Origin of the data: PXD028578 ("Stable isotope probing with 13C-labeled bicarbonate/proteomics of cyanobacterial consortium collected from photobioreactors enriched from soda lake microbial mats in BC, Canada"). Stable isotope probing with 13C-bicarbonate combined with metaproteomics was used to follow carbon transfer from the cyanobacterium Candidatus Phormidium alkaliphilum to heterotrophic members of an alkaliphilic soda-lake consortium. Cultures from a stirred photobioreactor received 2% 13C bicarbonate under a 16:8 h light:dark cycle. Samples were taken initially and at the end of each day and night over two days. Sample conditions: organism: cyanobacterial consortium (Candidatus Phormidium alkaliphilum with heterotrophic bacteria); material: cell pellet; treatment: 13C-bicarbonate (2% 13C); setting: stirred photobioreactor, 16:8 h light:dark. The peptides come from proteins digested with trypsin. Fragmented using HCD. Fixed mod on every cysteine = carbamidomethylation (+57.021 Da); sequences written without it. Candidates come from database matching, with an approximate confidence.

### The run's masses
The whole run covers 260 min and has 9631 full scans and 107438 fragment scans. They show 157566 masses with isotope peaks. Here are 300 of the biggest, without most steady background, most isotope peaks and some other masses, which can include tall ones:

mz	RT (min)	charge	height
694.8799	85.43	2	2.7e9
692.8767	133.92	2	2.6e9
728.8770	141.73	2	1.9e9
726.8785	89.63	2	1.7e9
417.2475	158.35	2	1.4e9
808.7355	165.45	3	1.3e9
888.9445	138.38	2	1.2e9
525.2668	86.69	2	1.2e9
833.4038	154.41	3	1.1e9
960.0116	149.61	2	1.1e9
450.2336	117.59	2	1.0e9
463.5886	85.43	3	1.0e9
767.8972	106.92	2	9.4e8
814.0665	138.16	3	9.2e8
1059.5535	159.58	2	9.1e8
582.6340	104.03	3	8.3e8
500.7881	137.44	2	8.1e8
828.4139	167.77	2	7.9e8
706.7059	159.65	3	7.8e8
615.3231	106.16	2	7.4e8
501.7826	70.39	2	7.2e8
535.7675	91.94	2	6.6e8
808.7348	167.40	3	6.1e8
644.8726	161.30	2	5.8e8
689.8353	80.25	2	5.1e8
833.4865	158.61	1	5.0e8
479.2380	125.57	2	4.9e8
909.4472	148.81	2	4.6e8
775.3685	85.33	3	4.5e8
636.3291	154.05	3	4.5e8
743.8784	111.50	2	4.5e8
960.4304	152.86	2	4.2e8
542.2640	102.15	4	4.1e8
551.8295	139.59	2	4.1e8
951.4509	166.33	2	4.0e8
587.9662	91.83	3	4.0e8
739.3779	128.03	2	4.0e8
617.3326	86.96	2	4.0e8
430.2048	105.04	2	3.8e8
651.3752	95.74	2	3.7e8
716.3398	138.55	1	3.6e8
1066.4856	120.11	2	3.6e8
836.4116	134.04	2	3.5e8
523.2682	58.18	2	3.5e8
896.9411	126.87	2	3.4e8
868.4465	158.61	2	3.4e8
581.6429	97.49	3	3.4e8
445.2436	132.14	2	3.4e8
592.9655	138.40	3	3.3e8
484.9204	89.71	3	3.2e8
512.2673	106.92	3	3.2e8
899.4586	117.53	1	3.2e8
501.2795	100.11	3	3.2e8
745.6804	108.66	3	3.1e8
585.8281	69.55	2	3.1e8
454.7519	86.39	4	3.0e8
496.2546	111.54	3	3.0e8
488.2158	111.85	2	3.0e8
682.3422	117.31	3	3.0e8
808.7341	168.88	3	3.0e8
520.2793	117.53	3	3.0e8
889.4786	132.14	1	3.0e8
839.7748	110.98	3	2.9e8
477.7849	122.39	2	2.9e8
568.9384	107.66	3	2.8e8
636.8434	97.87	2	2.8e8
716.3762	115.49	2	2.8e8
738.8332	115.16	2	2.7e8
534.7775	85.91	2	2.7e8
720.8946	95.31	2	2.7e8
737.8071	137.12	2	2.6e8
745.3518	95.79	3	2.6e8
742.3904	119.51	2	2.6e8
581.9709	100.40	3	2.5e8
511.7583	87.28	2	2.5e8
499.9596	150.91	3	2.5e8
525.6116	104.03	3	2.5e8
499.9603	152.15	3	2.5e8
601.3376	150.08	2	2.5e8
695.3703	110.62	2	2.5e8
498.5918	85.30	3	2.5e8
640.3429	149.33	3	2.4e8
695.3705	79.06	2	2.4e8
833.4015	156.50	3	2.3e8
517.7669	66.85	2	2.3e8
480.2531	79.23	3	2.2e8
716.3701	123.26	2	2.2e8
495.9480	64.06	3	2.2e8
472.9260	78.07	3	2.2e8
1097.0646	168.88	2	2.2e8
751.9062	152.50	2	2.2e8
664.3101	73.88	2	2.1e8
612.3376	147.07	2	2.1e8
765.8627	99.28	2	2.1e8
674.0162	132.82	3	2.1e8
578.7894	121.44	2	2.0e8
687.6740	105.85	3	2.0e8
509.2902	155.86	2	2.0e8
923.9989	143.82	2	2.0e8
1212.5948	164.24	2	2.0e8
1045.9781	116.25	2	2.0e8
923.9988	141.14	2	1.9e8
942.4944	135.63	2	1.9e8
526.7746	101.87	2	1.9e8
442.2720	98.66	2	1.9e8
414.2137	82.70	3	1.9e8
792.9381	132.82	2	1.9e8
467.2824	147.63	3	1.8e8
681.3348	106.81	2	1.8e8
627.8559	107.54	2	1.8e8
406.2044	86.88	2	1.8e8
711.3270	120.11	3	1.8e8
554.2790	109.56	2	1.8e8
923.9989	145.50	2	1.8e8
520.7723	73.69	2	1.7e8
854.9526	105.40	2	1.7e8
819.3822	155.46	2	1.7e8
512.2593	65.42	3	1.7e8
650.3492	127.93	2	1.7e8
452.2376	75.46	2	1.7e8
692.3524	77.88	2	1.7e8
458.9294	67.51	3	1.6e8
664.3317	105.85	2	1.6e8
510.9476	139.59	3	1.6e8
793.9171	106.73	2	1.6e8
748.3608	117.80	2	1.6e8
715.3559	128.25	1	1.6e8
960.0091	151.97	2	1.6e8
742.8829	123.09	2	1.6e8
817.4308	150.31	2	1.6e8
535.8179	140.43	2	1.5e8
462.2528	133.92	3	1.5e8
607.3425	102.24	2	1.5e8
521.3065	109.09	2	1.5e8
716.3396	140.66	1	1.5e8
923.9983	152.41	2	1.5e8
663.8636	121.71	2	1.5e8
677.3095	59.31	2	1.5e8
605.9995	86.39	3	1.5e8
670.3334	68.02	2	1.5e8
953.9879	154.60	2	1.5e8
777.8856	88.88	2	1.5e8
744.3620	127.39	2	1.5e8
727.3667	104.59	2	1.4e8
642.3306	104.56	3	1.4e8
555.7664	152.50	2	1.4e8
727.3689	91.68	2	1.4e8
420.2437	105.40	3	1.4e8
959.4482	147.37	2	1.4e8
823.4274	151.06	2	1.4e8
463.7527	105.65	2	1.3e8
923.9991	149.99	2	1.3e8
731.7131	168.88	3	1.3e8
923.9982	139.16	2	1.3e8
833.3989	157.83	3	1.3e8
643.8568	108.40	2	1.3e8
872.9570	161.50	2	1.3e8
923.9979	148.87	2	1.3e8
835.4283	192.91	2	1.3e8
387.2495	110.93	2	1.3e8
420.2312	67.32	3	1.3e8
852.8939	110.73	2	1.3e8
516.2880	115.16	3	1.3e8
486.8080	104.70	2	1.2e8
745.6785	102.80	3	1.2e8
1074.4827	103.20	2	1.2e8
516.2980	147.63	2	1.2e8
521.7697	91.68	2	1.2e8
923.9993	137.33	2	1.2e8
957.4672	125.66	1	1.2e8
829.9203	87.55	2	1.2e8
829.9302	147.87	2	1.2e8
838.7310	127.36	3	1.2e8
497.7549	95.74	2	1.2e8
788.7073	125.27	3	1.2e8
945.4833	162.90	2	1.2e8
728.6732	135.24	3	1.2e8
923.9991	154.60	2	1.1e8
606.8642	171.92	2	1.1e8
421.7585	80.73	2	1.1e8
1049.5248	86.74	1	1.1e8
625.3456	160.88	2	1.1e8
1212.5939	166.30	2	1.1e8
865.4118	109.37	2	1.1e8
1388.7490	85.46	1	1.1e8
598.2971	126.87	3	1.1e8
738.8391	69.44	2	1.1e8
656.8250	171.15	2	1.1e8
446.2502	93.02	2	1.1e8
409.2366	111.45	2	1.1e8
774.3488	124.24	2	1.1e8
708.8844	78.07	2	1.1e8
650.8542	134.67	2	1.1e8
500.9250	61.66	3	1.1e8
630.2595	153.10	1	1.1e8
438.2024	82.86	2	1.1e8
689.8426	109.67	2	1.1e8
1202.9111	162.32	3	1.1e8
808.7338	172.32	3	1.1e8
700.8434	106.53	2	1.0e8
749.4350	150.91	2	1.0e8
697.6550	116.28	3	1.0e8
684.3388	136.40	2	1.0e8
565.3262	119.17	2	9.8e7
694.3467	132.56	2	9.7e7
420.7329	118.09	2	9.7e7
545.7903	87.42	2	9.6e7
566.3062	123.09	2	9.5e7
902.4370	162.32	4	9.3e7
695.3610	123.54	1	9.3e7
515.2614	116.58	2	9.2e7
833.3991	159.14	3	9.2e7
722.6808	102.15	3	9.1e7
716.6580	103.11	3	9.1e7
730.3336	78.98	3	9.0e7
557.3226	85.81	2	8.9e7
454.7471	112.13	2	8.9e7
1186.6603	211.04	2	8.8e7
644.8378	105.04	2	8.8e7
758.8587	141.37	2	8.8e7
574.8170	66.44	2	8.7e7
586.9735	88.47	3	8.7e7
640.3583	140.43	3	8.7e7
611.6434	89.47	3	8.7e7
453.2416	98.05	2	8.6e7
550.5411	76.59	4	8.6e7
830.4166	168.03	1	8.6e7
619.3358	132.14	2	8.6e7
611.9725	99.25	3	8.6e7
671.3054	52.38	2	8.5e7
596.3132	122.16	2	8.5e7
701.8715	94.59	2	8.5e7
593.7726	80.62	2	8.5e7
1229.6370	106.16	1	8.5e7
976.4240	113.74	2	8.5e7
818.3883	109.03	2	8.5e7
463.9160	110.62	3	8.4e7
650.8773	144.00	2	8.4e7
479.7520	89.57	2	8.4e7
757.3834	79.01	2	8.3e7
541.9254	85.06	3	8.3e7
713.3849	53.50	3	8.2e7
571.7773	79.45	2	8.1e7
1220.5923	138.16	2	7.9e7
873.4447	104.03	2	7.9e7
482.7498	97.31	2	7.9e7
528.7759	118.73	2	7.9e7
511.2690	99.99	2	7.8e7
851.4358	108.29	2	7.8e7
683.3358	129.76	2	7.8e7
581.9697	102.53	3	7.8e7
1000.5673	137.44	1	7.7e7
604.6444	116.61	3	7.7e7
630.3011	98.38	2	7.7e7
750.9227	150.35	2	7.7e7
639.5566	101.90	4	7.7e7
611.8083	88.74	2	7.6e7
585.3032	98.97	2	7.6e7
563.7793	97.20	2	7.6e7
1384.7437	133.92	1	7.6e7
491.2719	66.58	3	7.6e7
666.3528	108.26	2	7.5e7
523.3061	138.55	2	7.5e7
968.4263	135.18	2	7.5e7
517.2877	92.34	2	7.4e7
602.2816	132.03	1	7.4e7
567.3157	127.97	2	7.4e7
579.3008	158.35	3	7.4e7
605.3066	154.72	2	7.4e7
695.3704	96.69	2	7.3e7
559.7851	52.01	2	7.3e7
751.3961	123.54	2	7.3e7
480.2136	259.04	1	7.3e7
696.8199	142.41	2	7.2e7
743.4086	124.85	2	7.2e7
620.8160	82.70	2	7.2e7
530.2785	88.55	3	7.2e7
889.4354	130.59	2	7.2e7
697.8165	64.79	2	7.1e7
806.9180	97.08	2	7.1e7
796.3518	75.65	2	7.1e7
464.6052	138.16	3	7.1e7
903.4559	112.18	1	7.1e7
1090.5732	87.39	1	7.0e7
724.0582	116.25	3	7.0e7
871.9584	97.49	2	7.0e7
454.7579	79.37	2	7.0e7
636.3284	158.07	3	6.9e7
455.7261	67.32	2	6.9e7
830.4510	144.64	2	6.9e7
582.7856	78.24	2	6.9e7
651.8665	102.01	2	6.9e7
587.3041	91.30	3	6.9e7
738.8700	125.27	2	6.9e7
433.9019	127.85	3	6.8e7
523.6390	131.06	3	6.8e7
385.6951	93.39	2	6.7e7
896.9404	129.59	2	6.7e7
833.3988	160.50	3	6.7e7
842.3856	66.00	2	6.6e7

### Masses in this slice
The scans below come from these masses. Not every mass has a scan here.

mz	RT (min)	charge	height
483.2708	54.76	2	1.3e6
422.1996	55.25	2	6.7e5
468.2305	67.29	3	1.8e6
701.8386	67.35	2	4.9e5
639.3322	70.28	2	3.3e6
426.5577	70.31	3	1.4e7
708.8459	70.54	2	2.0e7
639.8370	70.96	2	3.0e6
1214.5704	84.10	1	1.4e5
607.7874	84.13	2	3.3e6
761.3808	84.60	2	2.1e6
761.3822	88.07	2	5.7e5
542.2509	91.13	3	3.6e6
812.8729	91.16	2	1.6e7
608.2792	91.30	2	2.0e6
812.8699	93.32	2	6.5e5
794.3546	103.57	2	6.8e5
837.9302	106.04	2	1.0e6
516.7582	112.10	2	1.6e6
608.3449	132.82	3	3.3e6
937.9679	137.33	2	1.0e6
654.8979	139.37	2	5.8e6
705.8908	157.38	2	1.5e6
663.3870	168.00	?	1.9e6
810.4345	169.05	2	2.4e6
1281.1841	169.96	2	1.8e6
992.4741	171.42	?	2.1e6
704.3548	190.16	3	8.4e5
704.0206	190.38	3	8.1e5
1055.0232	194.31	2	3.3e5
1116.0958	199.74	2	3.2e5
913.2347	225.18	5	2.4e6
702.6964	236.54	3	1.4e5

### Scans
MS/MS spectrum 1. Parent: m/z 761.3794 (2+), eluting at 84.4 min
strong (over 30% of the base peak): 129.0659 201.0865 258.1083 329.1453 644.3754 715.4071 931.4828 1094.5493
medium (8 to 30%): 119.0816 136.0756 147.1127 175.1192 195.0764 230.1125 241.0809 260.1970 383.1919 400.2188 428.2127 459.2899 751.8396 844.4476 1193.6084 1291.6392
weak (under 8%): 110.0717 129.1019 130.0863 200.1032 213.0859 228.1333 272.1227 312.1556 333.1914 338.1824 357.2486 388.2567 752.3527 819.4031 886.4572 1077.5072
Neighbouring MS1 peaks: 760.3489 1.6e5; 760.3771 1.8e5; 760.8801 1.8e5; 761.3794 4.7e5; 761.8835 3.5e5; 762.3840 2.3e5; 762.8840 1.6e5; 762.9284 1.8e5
Interpretation: not identified

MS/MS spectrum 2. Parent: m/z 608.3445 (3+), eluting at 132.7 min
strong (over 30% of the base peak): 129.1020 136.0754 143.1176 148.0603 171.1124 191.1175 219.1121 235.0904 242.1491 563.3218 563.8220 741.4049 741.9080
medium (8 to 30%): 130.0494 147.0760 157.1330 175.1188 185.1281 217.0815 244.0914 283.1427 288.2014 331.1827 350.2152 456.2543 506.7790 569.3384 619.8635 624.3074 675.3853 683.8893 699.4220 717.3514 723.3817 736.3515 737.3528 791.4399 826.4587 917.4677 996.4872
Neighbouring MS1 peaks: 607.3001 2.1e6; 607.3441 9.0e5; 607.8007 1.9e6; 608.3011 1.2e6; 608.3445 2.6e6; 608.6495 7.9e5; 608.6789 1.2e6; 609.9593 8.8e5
Interpretation: AVAVDQLLTPDISRPAR selected as M+1
Probability: 99%
Alternatives: nothing close
Peak identities: 143.1176 a2+; 171.1124 b2+; 175.1188 y1+; 242.1491 b3+; 244.0914 DQ internal; 350.2152 y6++; 506.7790 y9++; 563.3218 y10++; 563.8220 y10++ 13C; 619.8635 y11++; 675.3853 y12-NH3++; 683.8893 y12++; 699.4220 y6+; 741.4049 y13++; 741.9080 y13++ 13C; 826.4587 y15++

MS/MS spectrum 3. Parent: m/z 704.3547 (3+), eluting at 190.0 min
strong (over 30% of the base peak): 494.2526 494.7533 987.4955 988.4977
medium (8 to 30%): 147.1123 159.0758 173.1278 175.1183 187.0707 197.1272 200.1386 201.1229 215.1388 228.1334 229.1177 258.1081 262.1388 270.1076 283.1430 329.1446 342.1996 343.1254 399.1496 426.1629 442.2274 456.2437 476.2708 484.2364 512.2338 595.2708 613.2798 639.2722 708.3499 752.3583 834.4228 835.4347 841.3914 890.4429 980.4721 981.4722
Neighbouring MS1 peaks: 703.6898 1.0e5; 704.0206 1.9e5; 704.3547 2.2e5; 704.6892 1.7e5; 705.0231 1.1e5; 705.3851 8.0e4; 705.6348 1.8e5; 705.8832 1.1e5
Interpretation: FYDVNLLDAAPGDEITIDK selected as M+2
Probability: 99%
Alternatives: nothing close
Peak identities: 147.1123 y1+; 159.0758 DA-CO internal; 187.0707 DA internal; 197.1272 IT-H2O internal; 200.1386 NL-CO internal; 201.1229 LD-CO internal; 215.1388 IT internal; 228.1334 NL internal; 229.1177 LD internal; 258.1081 DAA internal; 262.1388 y2+; 270.1076 PGD internal; 283.1430 a2+; 329.1446 DVN internal; 342.1996 LLD internal; 399.1496 PGDE internal; 426.1629 b3+; 442.2274 DVNL internal; 456.2437 NLLD internal; 476.2708 y4+; 494.2526 y9++; 494.7533 y9++ 13C; 512.2338 PGDEI internal; 613.2798 PGDEIT internal; 639.2722 b5+; 752.3583 b6+; 890.4429 y8+; 980.4721 b8+; 981.4722 y18++; 987.4955 y9+; 988.4977 y9+ 13C

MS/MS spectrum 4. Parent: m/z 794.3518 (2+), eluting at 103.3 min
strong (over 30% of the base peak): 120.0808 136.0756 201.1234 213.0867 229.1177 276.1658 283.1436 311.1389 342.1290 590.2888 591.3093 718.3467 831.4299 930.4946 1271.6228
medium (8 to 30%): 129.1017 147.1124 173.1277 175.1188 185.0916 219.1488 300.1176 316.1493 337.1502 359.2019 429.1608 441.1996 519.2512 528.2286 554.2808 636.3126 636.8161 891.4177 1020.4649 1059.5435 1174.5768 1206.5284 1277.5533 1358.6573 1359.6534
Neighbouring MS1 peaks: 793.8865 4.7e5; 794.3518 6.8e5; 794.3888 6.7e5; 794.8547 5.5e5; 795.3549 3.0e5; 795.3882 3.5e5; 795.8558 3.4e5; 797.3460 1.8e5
Interpretation: FYAGEEANDPEFAK
Probability: 90%
Alternatives: nothing close
Peak identities: 120.0808 F immonium; 129.1017 y1-H2O+; 136.0756 Y immonium; 147.1124 y1+; 201.1234 y2-NH3+; 283.1436 a2+; 311.1389 b2+; 342.1290 DPE internal; 591.3093 y5+; 891.4177 y8+; 1020.4649 y9+; 1206.5284 y11+; 1277.5533 y12+
Further peaks fit a co-eluting peptide: VESPDEVLQANETR, charge 2, m/z 793.89; its peaks: 175.1188 y1+; 229.1177 b2+; 276.1658 y2+; 316.1493 b3+; 519.2512 y4+; 528.2286 b5+; 590.2888 y5+; 718.3467 y6+; 831.4299 y7+; 930.4946 y8+; 1059.5435 y9+; 1271.6228 y11+; 1358.6573 y12+

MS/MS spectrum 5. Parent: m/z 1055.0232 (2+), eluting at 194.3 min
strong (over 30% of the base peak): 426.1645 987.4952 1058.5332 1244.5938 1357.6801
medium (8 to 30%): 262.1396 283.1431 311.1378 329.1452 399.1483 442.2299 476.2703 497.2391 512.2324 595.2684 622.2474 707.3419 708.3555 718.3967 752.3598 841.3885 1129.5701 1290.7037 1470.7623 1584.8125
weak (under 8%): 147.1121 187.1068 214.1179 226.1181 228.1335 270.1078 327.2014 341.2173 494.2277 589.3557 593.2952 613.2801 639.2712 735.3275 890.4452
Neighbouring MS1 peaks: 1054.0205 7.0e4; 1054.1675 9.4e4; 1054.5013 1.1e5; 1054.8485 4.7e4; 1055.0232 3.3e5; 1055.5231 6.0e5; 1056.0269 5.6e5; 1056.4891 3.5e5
Interpretation: FYDVNLLDAAPGDEITIDK
Probability: 99%
Alternatives: nothing close
Peak identities: 147.1121 y1+; 214.1179 VN internal; 226.1181 APG internal; 228.1335 NL internal; 262.1396 y2+; 270.1078 PGD internal; 283.1431 a2+; 311.1378 b2+; 327.2014 VNL internal; 329.1452 DVN internal; 341.2173 NLL internal; 399.1483 PGDE internal; 426.1645 b3+; 442.2299 DVNL internal; 476.2703 y4+; 512.2324 PGDEI internal; 589.3557 y5+; 613.2801 PGDEIT internal; 622.2474 b5-NH3+; 639.2712 b5+; 718.3967 y6+; 735.3275 b6-NH3+; 752.3598 b6+; 890.4452 y8+; 987.4952 y9+; 1058.5332 y10+; 1129.5701 y11+; 1244.5938 y12+; 1357.6801 y13+; 1470.7623 y14+; 1584.8125 y15+

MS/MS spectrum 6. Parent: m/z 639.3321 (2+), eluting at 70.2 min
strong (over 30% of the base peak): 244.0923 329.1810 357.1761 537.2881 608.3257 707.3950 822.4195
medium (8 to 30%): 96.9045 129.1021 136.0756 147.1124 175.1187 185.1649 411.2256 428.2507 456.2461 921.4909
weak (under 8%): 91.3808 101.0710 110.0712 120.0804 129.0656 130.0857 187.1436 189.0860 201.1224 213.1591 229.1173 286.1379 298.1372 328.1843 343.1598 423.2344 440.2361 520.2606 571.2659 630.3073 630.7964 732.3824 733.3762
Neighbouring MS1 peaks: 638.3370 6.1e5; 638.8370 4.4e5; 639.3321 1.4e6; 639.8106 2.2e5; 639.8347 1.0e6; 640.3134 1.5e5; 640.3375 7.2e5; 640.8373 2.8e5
Interpretation: AGDLVDVAPGHAR
Probability: 99%
Alternatives: nothing close
Peak identities: 101.0710 a2+; 110.0712 H immonium; 129.0656 b2+; 175.1187 y1+; 185.1649 LV-CO internal; 201.1224 DL-CO internal; 213.1591 LV internal; 229.1173 DL internal; 244.0923 b3+; 286.1379 GDL internal; 328.1843 DLV internal; 329.1810 a4+; 357.1761 b4+; 428.2507 a5+; 440.2361 y4+; 456.2461 b5+; 520.2606 y5-NH3+; 537.2881 y5+; 571.2659 b6+; 608.3257 y6+; 707.3950 y7+; 822.4195 y8+; 921.4909 y9+

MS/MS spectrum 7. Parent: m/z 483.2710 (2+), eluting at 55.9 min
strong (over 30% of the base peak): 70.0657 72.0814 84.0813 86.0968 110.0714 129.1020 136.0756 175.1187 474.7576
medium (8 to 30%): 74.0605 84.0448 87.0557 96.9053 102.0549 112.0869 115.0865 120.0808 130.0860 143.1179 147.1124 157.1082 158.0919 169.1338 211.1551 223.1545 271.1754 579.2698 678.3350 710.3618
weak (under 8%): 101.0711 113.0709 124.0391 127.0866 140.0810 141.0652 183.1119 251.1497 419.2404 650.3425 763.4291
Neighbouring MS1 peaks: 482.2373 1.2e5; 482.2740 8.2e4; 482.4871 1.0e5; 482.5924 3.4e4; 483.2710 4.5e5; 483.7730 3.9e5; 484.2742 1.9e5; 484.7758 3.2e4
Interpretation: RVYCVLR
Probability: 98%
Alternatives: nothing close
Peak identities: 72.0814 V immonium; 86.0968 L/I immonium; 112.0869 R-NH3 immonium; 136.0756 Y immonium; 157.1082 y1-H2O+; 158.0919 y1-NH3+; 175.1187 y1+; 271.1754 y2-NH3+; 419.2404 b3+; 474.7576 parent-NH3++; 579.2698 b4+; 650.3425 a5+; 678.3350 b5+; 710.3618 y5+

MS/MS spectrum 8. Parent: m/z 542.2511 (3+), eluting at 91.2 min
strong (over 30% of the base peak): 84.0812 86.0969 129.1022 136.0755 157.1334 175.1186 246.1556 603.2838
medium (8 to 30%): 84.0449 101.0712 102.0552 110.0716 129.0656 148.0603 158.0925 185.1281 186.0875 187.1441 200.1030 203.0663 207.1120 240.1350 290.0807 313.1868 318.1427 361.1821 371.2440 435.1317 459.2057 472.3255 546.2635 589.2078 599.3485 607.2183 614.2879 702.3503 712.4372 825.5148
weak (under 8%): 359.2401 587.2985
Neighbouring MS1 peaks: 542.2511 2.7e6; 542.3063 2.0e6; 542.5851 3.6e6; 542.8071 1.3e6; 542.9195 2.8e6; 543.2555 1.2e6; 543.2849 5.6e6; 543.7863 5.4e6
Interpretation: ECYATIGQVGNADAR
Probability: 99%
Alternatives: nothing close
Peak identities: 84.0449 E-H2O immonium; 86.0969 L/I immonium; 101.0712 Q immonium; 102.0552 a1+; 136.0755 Y immonium; 158.0925 y1-NH3+; 175.1186 y1+; 186.0875 GQ internal; 246.1556 y2+; 290.0807 b2+; 361.1821 y3+; 435.1317 b3-H2O+; 546.2635 y5+; 603.2838 y6+; 607.2183 b5-H2O+; 702.3503 y7+

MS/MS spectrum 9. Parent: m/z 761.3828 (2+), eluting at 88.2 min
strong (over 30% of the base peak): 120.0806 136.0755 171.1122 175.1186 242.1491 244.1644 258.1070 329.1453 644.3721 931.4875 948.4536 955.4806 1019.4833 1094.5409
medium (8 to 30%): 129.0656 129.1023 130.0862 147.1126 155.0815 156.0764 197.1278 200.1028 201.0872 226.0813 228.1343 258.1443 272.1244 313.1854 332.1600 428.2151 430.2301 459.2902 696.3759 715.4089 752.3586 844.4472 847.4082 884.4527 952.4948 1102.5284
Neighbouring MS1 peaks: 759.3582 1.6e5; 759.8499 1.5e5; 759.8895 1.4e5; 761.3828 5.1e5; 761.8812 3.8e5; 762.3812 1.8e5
Interpretation: not identified

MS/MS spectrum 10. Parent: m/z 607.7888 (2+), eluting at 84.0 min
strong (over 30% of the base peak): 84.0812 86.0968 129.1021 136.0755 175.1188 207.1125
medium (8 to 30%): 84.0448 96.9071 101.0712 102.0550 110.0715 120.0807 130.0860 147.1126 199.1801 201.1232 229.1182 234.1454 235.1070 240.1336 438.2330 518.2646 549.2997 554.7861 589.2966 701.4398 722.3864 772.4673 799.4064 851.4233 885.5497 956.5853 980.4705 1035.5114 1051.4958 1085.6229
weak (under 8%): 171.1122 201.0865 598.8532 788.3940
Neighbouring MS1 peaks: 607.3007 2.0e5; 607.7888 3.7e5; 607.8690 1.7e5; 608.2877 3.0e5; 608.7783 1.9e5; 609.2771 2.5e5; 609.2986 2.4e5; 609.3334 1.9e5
Interpretation: YAEENGLGFSK
Probability: 99%
Alternatives: nothing close
Peak identities: 84.0448 E-H2O immonium; 84.0812 K-NH3 immonium; 86.0968 L/I immonium; 102.0550 E immonium; 120.0807 F immonium; 129.1021 y1-H2O+; 130.0860 y1-NH3+; 136.0755 Y immonium; 147.1126 y1+; 171.1122 GL internal; 201.0865 AE internal; 207.1125 a2+; 234.1454 y2+; 235.1070 b2+; 438.2330 y4+; 722.3864 y7+; 851.4233 y8+; 980.4705 y9+; 1051.4958 y10+

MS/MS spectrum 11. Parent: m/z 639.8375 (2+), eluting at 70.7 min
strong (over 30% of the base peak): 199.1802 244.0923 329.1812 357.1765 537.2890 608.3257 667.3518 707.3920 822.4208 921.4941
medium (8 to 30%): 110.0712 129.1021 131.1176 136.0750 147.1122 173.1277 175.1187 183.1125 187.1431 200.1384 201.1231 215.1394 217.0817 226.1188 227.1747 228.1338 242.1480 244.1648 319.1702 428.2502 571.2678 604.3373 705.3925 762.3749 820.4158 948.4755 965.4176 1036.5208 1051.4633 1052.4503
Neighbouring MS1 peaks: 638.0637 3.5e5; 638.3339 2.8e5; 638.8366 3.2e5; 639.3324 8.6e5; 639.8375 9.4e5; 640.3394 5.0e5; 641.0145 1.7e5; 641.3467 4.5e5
Interpretation: AGDLVDVAPGHAR selected as M+1
Probability: 99%
Alternatives: nothing close
Peak identities: 110.0712 H immonium; 175.1187 y1+; 226.1188 APG internal; 244.0923 b3+; 329.1812 a4+; 357.1765 b4+; 537.2890 y5+; 571.2678 b6+; 608.3257 y6+; 707.3920 y7+; 820.4158 b9-H2O+; 822.4208 y8+; 921.4941 y9+

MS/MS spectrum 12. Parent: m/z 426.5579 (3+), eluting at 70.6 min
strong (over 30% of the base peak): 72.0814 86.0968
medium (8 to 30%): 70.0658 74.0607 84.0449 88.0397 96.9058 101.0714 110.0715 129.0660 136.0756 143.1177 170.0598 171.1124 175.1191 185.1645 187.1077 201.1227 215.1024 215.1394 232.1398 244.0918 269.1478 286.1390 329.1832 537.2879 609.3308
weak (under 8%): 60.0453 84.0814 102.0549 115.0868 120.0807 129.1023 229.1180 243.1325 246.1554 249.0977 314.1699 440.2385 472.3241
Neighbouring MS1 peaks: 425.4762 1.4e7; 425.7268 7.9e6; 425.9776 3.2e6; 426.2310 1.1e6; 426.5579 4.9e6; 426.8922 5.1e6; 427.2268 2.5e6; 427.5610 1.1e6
Same neutral mass as scan 6, at another charge and at about the same time. The peaks in common include scan 6's b2+, b3+, y1+, y4+ and y5+.
Interpretation: AGDLVDVAPGHAR
Probability: 99%
Alternatives: nothing close
Peak identities: 70.0658 P immonium; 72.0814 V immonium; 86.0968 L/I immonium; 88.0397 D immonium; 101.0714 a2+; 110.0715 H immonium; 129.0660 b2+; 143.1177 VA-CO internal; 171.1124 VA internal; 175.1191 y1+; 187.1077 VD-CO internal; 201.1227 DL-CO internal; 215.1024 VD internal; 229.1180 DL internal; 244.0918 b3+; 246.1554 y2+; 269.1478 y5++; 286.1390 GDL internal; 314.1699 VDV internal; 440.2385 y4+; 537.2879 y5+

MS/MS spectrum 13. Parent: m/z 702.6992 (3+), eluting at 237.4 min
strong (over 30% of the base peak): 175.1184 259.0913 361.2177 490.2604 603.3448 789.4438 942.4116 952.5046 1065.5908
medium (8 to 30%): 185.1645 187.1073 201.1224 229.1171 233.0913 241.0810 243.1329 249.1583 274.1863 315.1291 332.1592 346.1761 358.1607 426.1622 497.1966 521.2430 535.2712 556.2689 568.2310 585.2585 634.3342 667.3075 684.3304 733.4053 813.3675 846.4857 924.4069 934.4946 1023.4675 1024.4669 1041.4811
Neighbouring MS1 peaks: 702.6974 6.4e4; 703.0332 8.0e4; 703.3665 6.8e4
Interpretation: QGEQAAVEEVLYSVLESVR
Probability: 90%
Alternatives: nothing close
Peak identities: 175.1184 y1+; 187.1073 SV internal; 201.1224 VE-CO internal; 229.1171 VE internal; 241.0810 EE-H2O internal; 243.1329 LE internal; 259.0913 EE internal; 274.1863 y2+; 315.1291 b3+; 358.1607 VEE internal; 361.2177 y3+; 426.1622 b4-NH3+; 490.2604 y4+; 497.1966 b5-NH3+; 568.2310 b6-NH3+; 585.2585 b6+; 603.3448 y5+; 667.3075 b7-NH3+; 684.3304 b7+; 789.4438 y7+; 813.3675 b8+; 924.4069 b9-H2O+; 934.4946 y8-H2O+; 942.4116 b9+; 952.5046 y8+; 1023.4675 b10-H2O+; 1024.4669 b10-H2O+ 13C; 1041.4811 b10+; 1065.5908 y9+

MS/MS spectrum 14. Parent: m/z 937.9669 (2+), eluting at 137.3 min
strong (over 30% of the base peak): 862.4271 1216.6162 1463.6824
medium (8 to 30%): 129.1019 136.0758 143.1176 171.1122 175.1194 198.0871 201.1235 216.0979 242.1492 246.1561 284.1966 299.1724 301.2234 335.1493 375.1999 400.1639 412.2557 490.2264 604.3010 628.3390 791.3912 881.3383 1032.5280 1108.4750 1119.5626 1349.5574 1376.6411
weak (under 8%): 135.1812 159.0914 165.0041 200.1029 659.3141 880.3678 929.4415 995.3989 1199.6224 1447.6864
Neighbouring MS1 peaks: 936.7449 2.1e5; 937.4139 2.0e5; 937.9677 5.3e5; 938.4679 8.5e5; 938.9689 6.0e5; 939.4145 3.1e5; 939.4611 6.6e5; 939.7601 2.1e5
Interpretation: IGLQSCPSGIASTLDEAR
Probability: 99%
Alternatives: nothing close
Peak identities: 143.1176 a2+; 171.1122 b2+; 175.1194 y1+; 198.0871 QS-H2O internal; 216.0979 QS internal; 242.1492 LQ internal; 246.1561 y2+; 284.1966 b3+; 299.1724 GLQ internal; 375.1999 y3+; 412.2557 b4+; 490.2264 y4+; 659.3141 b6+; 791.3912 y7+; 862.4271 y8+; 1032.5280 y10+; 1119.5626 y11+; 1216.6162 y12+; 1376.6411 y13+; 1463.6824 y14+

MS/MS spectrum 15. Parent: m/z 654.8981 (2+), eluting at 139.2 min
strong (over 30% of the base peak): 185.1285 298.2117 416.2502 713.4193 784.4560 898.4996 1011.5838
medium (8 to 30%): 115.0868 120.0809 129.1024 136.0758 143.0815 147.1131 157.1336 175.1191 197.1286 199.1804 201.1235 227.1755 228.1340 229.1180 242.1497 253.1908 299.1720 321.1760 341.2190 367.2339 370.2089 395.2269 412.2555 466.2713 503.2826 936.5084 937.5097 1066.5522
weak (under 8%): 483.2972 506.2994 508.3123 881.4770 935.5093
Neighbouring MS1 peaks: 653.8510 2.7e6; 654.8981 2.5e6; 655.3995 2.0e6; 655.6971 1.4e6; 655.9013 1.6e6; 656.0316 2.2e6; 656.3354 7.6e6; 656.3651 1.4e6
Interpretation: LAILNAPLSPTAK
Probability: 99%
Alternatives: nothing close
Peak identities: 129.1024 y1-H2O+; 147.1131 y1+; 157.1336 a2+; 185.1285 b2+; 199.1804 IL-CO internal; 201.1235 y2-NH3+; 227.1755 IL internal; 228.1340 LN internal; 298.2117 b3+; 299.1720 LNA internal; 341.2190 ILN internal; 395.2269 PLSP internal; 412.2555 AILN internal; 416.2502 y4+; 503.2826 y5+; 506.2994 y10++; 508.3123 b5-NH3+; 713.4193 y7+; 784.4560 y8+; 881.4770 y9-NH3+; 898.4996 y9+; 1011.5838 y10+

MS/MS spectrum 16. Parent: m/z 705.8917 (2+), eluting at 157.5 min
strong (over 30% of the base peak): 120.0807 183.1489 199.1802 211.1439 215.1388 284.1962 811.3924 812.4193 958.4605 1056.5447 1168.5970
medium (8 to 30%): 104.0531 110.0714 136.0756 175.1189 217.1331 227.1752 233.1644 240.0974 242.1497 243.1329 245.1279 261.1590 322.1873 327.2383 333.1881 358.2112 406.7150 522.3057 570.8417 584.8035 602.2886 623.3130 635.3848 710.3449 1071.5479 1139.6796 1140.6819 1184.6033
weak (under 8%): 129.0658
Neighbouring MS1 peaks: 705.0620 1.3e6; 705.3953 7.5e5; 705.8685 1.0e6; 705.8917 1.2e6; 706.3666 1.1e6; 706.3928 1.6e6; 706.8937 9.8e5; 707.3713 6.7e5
Interpretation: LIGAPFPIGPDGTR
Probability: 99%
Alternatives: nothing close
Peak identities: 120.0807 F immonium; 175.1189 y1+; 199.1802 a2+; 227.1752 b2+; 242.1497 IGA internal; 284.1962 b3+; 333.1881 y3+; 358.2112 FPI internal; 406.7150 y8++; 602.2886 y6+; 812.4193 y8+; 1056.5447 y10+; 1184.6033 y12+
Further peaks fit a co-eluting peptide: LEPIFTSSVDRF, charge 2, m/z 705.87; its peaks: 243.1329 b2+; 322.1873 y2+; 623.3130 y5+; 710.3449 y6+; 811.3924 y7+; 958.4605 y8+; 1071.5479 y9+; 1168.5970 y10+

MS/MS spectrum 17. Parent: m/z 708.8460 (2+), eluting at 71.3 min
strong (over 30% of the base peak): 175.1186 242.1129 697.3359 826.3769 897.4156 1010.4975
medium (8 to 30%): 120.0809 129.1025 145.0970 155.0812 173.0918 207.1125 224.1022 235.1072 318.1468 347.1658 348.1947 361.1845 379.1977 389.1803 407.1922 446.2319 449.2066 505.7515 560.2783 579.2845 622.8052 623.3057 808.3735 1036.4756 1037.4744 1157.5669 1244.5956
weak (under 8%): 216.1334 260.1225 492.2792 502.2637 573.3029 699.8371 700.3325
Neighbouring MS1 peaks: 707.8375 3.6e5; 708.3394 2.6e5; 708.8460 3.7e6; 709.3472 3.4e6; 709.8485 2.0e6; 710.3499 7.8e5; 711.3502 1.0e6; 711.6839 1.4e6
Interpretation: none found

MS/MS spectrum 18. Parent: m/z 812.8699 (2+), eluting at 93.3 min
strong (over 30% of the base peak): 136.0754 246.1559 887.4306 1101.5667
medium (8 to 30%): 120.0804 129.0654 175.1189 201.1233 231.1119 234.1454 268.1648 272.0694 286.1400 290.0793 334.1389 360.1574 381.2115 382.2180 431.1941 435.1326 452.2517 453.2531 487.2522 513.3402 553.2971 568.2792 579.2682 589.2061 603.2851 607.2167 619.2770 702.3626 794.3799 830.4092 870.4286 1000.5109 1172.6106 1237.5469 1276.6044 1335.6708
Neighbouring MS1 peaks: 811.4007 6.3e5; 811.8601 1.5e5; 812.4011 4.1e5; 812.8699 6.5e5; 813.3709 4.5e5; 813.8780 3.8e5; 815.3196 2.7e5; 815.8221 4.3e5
Same neutral mass as scan 8, at another charge, but 2 min later. The peaks in common include scan 8's b2+, y1+, y2+, y6+ and y7+.
Interpretation: ECYATIGQVGNADAR
Probability: 99%
Alternatives: nothing close
Peak identities: 136.0754 Y immonium; 175.1189 y1+; 246.1559 y2+; 272.0694 b2-H2O+; 290.0793 b2+; 435.1326 b3-H2O+; 603.2851 y6+; 607.2167 b5-H2O+; 702.3626 y7+; 830.4092 y8+; 887.4306 y9+; 1000.5109 y10+; 1101.5667 y11+; 1172.6106 y12+; 1335.6708 y13+

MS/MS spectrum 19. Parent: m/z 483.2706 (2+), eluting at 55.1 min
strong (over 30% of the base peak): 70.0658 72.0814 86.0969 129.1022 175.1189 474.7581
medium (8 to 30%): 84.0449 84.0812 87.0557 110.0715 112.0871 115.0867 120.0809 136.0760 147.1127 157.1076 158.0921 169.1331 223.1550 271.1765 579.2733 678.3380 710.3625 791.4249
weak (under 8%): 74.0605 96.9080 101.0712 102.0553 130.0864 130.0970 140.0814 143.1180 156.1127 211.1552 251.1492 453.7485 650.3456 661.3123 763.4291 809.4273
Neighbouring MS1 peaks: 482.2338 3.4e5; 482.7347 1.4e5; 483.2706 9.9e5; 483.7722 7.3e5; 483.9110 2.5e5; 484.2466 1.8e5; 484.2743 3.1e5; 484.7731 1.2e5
The same precursor as scan 7. Shared peaks include that scan's b4+, b5+, y1+ and y5+.
Interpretation: RVYCVLR
Probability: 99%
Alternatives: nothing close
Peak identities: 72.0814 V immonium; 86.0969 L/I immonium; 112.0871 R-NH3 immonium; 136.0760 Y immonium; 157.1076 y1-H2O+; 158.0921 y1-NH3+; 175.1189 y1+; 271.1765 y2-NH3+; 474.7581 parent-NH3++; 579.2733 b4+; 650.3456 a5+; 661.3123 b5-NH3+; 678.3380 b5+; 710.3625 y5+; 763.4291 a6+; 791.4249 b6+; 809.4273 y6+

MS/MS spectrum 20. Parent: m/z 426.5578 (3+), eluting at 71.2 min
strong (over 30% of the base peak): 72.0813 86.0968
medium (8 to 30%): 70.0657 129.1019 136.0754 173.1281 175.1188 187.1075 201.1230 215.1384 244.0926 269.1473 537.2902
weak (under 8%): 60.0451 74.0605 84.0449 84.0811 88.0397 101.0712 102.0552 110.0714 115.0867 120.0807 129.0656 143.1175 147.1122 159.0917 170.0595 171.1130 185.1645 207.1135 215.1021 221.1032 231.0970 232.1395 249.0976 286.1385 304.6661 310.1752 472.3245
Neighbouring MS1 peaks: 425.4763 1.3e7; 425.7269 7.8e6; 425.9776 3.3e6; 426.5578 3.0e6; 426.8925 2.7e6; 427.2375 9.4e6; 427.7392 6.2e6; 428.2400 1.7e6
Same precursor as scan 12. The peaks in common include scan 12's b2+, b3+, y1+, y5+ and y5++.
Interpretation: AGDLVDVAPGHAR
Probability: 90%
Alternatives: nothing close
Peak identities: 70.0657 P immonium; 72.0813 V immonium; 86.0968 L/I immonium; 88.0397 D immonium; 101.0712 a2+; 110.0714 H immonium; 129.0656 b2+; 143.1175 VA-CO internal; 171.1130 VA internal; 175.1188 y1+; 187.1075 VD-CO internal; 215.1021 VD internal; 244.0926 b3+; 269.1473 y5++; 286.1385 GDL internal; 304.6661 y6++; 537.2902 y5+

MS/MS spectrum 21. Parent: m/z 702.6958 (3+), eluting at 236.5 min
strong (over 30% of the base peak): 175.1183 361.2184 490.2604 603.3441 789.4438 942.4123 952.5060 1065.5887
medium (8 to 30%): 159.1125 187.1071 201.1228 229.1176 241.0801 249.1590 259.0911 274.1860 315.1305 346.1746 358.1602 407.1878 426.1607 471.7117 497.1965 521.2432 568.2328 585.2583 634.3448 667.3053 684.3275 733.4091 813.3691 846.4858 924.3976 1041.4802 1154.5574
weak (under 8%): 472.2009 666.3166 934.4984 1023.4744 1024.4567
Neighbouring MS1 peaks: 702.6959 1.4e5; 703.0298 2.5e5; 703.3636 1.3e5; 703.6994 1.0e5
The same precursor as scan 13. Recurring here: that scan's y1+, y2+, y3+, y4+, y5+, y7+, y8+ and y9+.
Interpretation: QGEQAAVEEVLYSVLESVR
Probability: 99%
Alternatives: nothing close
Peak identities: 159.1125 SV-CO internal; 175.1183 y1+; 187.1071 SV internal; 201.1228 VE-CO internal; 229.1176 VE internal; 241.0801 EE-H2O internal; 259.0911 EE internal; 274.1860 y2+; 315.1305 b3+; 358.1602 VEE internal; 361.2184 y3+; 426.1607 b4-NH3+; 490.2604 y4+; 497.1965 b5-NH3+; 568.2328 b6-NH3+; 585.2583 b6+; 603.3441 y5+; 666.3166 b7-H2O+; 667.3053 b7-NH3+; 684.3275 b7+; 789.4438 y7+; 813.3691 b8+; 924.3976 b9-H2O+; 934.4984 y8-H2O+; 942.4123 b9+; 952.5060 y8+; 1023.4744 b10-H2O+; 1024.4567 b10-NH3+; 1041.4802 b10+; 1065.5887 y9+; 1154.5574 b11+

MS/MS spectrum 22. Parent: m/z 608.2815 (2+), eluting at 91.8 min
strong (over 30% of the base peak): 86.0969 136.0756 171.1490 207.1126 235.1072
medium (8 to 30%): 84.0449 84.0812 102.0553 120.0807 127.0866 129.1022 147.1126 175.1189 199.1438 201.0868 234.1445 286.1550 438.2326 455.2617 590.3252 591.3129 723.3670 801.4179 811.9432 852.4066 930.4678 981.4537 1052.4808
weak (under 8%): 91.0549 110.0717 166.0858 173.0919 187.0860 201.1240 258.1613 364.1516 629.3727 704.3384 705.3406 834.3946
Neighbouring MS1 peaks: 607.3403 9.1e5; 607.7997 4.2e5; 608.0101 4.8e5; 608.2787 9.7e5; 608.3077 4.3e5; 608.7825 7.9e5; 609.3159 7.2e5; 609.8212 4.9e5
Compared with scan 10, this peptide measures about 0.99 Da heavier. The peaks in common include scan 10's b2+, y1+, y2+ and y4+. Moved by the same mass: that scan's y7+ to 723.3670, y8+ to 852.4066, y9+ to 981.4537, y10+ to 1052.4808.
Interpretation: YAEEN(+0.98)GLGFSK
Probability: 95%
Alternatives: nothing close
Peak identities: 84.0449 E-H2O immonium; 84.0812 K-NH3 immonium; 86.0969 L/I immonium; 102.0553 E immonium; 120.0807 F immonium; 129.1022 y1-H2O+; 136.0756 Y immonium; 147.1126 y1+; 173.0919 AE-CO internal; 201.0868 AE internal; 207.1126 a2+; 234.1445 y2+; 235.1072 b2+; 364.1516 b3+; 438.2326 y4+; 590.3252 y6-H2O+; 591.3129 y6-NH3+; 723.3670 y7+; 834.3946 y8-H2O+; 852.4066 y8+; 981.4537 y9+; 1052.4808 y10+

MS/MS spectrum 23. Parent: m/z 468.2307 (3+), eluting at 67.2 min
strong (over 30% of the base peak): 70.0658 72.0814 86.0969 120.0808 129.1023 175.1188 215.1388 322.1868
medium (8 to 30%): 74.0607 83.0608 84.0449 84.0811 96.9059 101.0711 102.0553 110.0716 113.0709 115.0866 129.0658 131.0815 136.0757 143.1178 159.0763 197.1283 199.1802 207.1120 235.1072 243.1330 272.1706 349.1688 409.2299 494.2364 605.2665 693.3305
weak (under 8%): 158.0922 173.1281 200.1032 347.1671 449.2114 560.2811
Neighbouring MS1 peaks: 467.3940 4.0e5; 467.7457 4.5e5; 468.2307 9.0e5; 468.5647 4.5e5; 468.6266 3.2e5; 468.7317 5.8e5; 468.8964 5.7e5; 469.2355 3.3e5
Interpretation: ASSFLAEHNVGDR
Probability: 98%
Alternatives: nothing close
Peak identities: 72.0814 V immonium; 84.0449 E-H2O immonium; 86.0969 L/I immonium; 102.0553 E immonium; 110.0716 H immonium; 120.0808 F immonium; 131.0815 a2+; 158.0922 y1-NH3+; 159.0763 b2+; 175.1188 y1+; 207.1120 SF-CO internal; 235.1072 SF internal; 347.1671 y3+; 349.1688 y6++; 449.2114 y8++; 560.2811 y5+

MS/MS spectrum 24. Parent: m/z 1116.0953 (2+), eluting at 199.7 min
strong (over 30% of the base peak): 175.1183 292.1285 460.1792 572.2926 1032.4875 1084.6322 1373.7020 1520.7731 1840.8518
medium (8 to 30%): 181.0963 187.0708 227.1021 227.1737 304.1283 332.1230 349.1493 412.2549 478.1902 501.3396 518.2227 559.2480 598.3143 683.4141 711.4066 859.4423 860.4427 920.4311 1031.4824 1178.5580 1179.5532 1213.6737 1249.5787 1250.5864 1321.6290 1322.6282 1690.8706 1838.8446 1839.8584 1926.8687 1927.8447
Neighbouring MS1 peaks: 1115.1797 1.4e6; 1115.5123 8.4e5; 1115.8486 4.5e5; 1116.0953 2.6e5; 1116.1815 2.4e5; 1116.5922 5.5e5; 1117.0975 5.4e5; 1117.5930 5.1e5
Interpretation: LLGQEGIFCEPASAASVAGLLK
Probability: 90%
Alternatives: nothing close
Peak identities: 227.1737 b2+; 412.2549 b4+; 501.3396 y5+; 598.3143 b6+; 711.4066 b7+; 1084.6322 y12+; 1213.6737 y13+; 1373.7020 y14+; 1520.7731 y15+; 1690.8706 y17+

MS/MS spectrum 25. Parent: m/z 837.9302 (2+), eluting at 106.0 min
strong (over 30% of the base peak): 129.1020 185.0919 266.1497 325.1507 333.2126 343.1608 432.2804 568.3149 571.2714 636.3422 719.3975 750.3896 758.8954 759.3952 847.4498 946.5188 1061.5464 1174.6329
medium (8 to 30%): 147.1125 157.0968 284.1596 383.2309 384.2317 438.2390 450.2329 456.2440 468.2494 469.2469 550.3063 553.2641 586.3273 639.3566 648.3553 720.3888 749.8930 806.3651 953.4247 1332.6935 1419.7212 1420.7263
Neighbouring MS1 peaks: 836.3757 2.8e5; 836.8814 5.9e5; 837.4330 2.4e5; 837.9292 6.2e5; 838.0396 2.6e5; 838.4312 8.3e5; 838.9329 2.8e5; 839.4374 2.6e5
Interpretation: SAPSGTIDVQATDVSVK
Probability: 99%
Alternatives: nothing close
Peak identities: 129.1020 y1-H2O+; 147.1125 y1+; 157.0968 PS-CO internal; 185.0919 PS internal; 325.1507 b4-H2O+; 333.2126 y3+; 343.1608 b4+; 432.2804 y4+; 456.2440 IDVQ internal; 571.2714 PSGTID internal; 648.3553 y6+; 719.3975 y7+; 749.8930 y15-H2O++; 750.3896 y15-H2O++ 13C; 758.8954 y15++; 759.3952 y15++ 13C; 847.4498 y8+; 946.5188 y9+; 1061.5464 y10+; 1174.6329 y11+; 1332.6935 y13+; 1419.7212 y14+; 1420.7263 y14+ 13C

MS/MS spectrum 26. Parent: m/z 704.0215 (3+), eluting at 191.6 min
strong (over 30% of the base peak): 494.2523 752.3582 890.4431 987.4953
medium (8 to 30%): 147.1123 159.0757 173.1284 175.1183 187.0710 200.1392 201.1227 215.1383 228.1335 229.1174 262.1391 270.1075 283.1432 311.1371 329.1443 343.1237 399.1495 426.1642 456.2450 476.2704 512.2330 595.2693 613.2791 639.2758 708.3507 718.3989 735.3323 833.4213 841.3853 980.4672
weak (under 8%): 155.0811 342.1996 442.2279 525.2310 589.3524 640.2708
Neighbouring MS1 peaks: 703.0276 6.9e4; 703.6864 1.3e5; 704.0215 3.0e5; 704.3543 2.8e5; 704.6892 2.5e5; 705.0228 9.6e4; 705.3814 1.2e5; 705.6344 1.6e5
Interpretation: FYDVNLLDAAPGDEITIDK selected as M+1
Probability: 99%
Alternatives: nothing close
Peak identities: 147.1123 y1+; 155.0811 PG internal; 159.0757 DA-CO internal; 187.0710 DA internal; 200.1392 NL-CO internal; 201.1227 LD-CO internal; 215.1383 IT internal; 228.1335 NL internal; 229.1174 LD internal; 262.1391 y2+; 270.1075 PGD internal; 283.1432 a2+; 311.1371 b2+; 329.1443 DVN internal; 342.1996 LLD internal; 399.1495 PGDE internal; 426.1642 b3+; 442.2279 DVNL internal; 456.2450 NLLD internal; 476.2704 y4+; 494.2523 y9++; 512.2330 PGDEI internal; 525.2310 b4+; 589.3524 y5+; 613.2791 PGDEIT internal; 639.2758 b5+; 718.3989 y6+; 735.3323 b6-NH3+; 752.3582 b6+; 833.4213 y7+; 890.4431 y8+; 980.4672 b8+; 987.4953 y9+

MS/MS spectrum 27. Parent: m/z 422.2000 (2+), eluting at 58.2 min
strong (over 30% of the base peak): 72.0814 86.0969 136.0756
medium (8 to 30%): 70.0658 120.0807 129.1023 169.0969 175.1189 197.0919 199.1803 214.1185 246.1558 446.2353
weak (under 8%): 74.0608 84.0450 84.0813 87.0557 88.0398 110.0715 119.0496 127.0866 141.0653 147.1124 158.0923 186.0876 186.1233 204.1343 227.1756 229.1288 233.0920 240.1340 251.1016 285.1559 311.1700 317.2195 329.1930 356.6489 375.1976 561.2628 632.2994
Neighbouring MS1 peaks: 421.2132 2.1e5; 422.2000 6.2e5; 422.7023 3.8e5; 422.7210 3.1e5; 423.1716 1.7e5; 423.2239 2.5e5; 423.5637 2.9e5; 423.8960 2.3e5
Interpretation: DANPAEAR
Probability: 75%
Alternatives: nothing close
Peak identities: 70.0658 P immonium; 84.0450 E-H2O immonium; 87.0557 N immonium; 88.0398 a1+; 158.0923 y1-NH3+; 175.1189 y1+; 229.1288 y2-NH3+; 246.1558 y2+; 375.1976 y3+; 446.2353 y4+

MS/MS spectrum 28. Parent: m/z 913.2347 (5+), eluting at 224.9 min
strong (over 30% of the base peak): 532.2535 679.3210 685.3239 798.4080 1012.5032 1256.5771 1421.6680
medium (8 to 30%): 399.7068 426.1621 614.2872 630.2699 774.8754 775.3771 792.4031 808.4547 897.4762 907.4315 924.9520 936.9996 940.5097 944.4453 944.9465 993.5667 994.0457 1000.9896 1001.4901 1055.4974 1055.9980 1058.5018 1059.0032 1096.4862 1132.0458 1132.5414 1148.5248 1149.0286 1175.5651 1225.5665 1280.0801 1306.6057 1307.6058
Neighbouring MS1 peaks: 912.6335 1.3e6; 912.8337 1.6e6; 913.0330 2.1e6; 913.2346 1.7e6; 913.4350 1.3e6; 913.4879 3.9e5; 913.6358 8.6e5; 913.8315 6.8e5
Interpretation: no peptide assigned

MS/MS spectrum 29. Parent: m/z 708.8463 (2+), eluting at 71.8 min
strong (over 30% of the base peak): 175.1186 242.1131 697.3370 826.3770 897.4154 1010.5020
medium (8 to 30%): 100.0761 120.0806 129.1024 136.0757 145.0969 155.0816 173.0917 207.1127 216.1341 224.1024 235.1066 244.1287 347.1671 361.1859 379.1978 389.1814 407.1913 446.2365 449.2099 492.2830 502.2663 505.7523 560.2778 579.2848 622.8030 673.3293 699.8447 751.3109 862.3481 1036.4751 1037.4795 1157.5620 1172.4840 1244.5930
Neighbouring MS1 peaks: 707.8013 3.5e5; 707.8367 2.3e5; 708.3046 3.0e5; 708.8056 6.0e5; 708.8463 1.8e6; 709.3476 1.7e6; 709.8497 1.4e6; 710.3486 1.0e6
Interpretation: no reliable match

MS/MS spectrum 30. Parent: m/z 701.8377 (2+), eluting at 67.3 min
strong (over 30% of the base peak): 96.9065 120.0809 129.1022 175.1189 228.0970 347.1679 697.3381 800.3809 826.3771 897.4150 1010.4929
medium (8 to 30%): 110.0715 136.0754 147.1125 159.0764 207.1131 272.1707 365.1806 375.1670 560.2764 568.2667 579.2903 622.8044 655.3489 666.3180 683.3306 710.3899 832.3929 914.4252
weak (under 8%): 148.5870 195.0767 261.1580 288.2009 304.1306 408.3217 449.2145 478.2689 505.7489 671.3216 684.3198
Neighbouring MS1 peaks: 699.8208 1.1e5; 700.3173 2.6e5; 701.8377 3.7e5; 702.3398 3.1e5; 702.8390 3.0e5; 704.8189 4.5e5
The same neutral mass as scan 23, at another charge and at about the same time. Recurring here: scan 23's b2+, y1+, y3+, y5+ and y8++.
Interpretation: ASSFLAEHNVGDR
Probability: 99%
Alternatives: nothing close
Peak identities: 110.0715 H immonium; 120.0809 F immonium; 159.0764 b2+; 175.1189 y1+; 228.0970 b3-H2O+; 261.1580 FL internal; 347.1679 y3+; 375.1670 b4-H2O+; 449.2145 y8++; 505.7489 y9++; 560.2764 y5+; 579.2903 y10++; 622.8044 y11++; 666.3180 y12++; 697.3381 y6+; 826.3771 y7+; 897.4150 y8+; 1010.4929 y9+

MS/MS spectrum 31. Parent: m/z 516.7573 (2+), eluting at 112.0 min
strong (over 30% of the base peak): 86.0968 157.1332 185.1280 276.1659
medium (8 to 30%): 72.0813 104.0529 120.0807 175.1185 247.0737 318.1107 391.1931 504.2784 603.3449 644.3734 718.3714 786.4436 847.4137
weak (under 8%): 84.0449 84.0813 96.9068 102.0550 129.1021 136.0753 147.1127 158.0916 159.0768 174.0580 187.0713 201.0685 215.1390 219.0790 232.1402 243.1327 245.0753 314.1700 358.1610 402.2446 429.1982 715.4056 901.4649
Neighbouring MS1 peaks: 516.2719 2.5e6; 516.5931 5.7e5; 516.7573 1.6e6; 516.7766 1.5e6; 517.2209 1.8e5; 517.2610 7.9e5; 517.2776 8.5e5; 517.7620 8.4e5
Interpretation: MDAAELLNR
Probability: 90%
Alternatives: nothing close
Peak identities: 84.0449 E-H2O immonium; 86.0968 L/I immonium; 102.0550 E immonium; 104.0529 M immonium; 158.0916 y1-NH3+; 175.1185 y1+; 219.0790 a2+; 247.0737 b2+; 314.1700 AEL internal; 318.1107 b3+; 402.2446 y3+; 644.3734 y5+; 715.4056 y6+; 786.4436 y7+; 901.4649 y8+

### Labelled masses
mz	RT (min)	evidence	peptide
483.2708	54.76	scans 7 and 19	RVYCVLR
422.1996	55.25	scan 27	DANPAEAR (uncertain)
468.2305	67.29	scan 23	ASSFLAEHNVGDR
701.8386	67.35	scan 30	ASSFLAEHNVGDR
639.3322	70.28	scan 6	AGDLVDVAPGHAR
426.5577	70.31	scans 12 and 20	AGDLVDVAPGHAR
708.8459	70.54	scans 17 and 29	not assigned
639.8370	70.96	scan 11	AGDLVDVAPGHAR selected as M+1
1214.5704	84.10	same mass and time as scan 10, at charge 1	YAEENGLGFSK
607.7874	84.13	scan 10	YAEENGLGFSK
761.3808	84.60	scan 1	not assigned
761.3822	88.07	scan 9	not assigned
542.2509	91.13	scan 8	ECYATIGQVGNADAR
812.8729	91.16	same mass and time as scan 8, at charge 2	ECYATIGQVGNADAR
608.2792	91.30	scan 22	YAEEN(+0.98)GLGFSK
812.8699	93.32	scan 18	ECYATIGQVGNADAR
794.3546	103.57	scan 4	FYAGEEANDPEFAK
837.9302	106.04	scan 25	SAPSGTIDVQATDVSVK
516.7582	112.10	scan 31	MDAAELLNR
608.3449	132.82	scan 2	AVAVDQLLTPDISRPAR selected as M+1
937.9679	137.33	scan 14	IGLQSCPSGIASTLDEAR
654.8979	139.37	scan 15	LAILNAPLSPTAK
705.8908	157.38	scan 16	LIGAPFPIGPDGTR
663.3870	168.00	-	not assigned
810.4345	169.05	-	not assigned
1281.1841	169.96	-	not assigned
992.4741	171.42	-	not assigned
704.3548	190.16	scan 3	FYDVNLLDAAPGDEITIDK selected as M+2
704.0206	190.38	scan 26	FYDVNLLDAAPGDEITIDK selected as M+1
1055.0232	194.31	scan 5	FYDVNLLDAAPGDEITIDK
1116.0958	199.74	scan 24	LLGQEGIFCEPASAASVAGLLK
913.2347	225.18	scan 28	not assigned
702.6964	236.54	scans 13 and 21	QGEQAAVEEVLYSVLESVR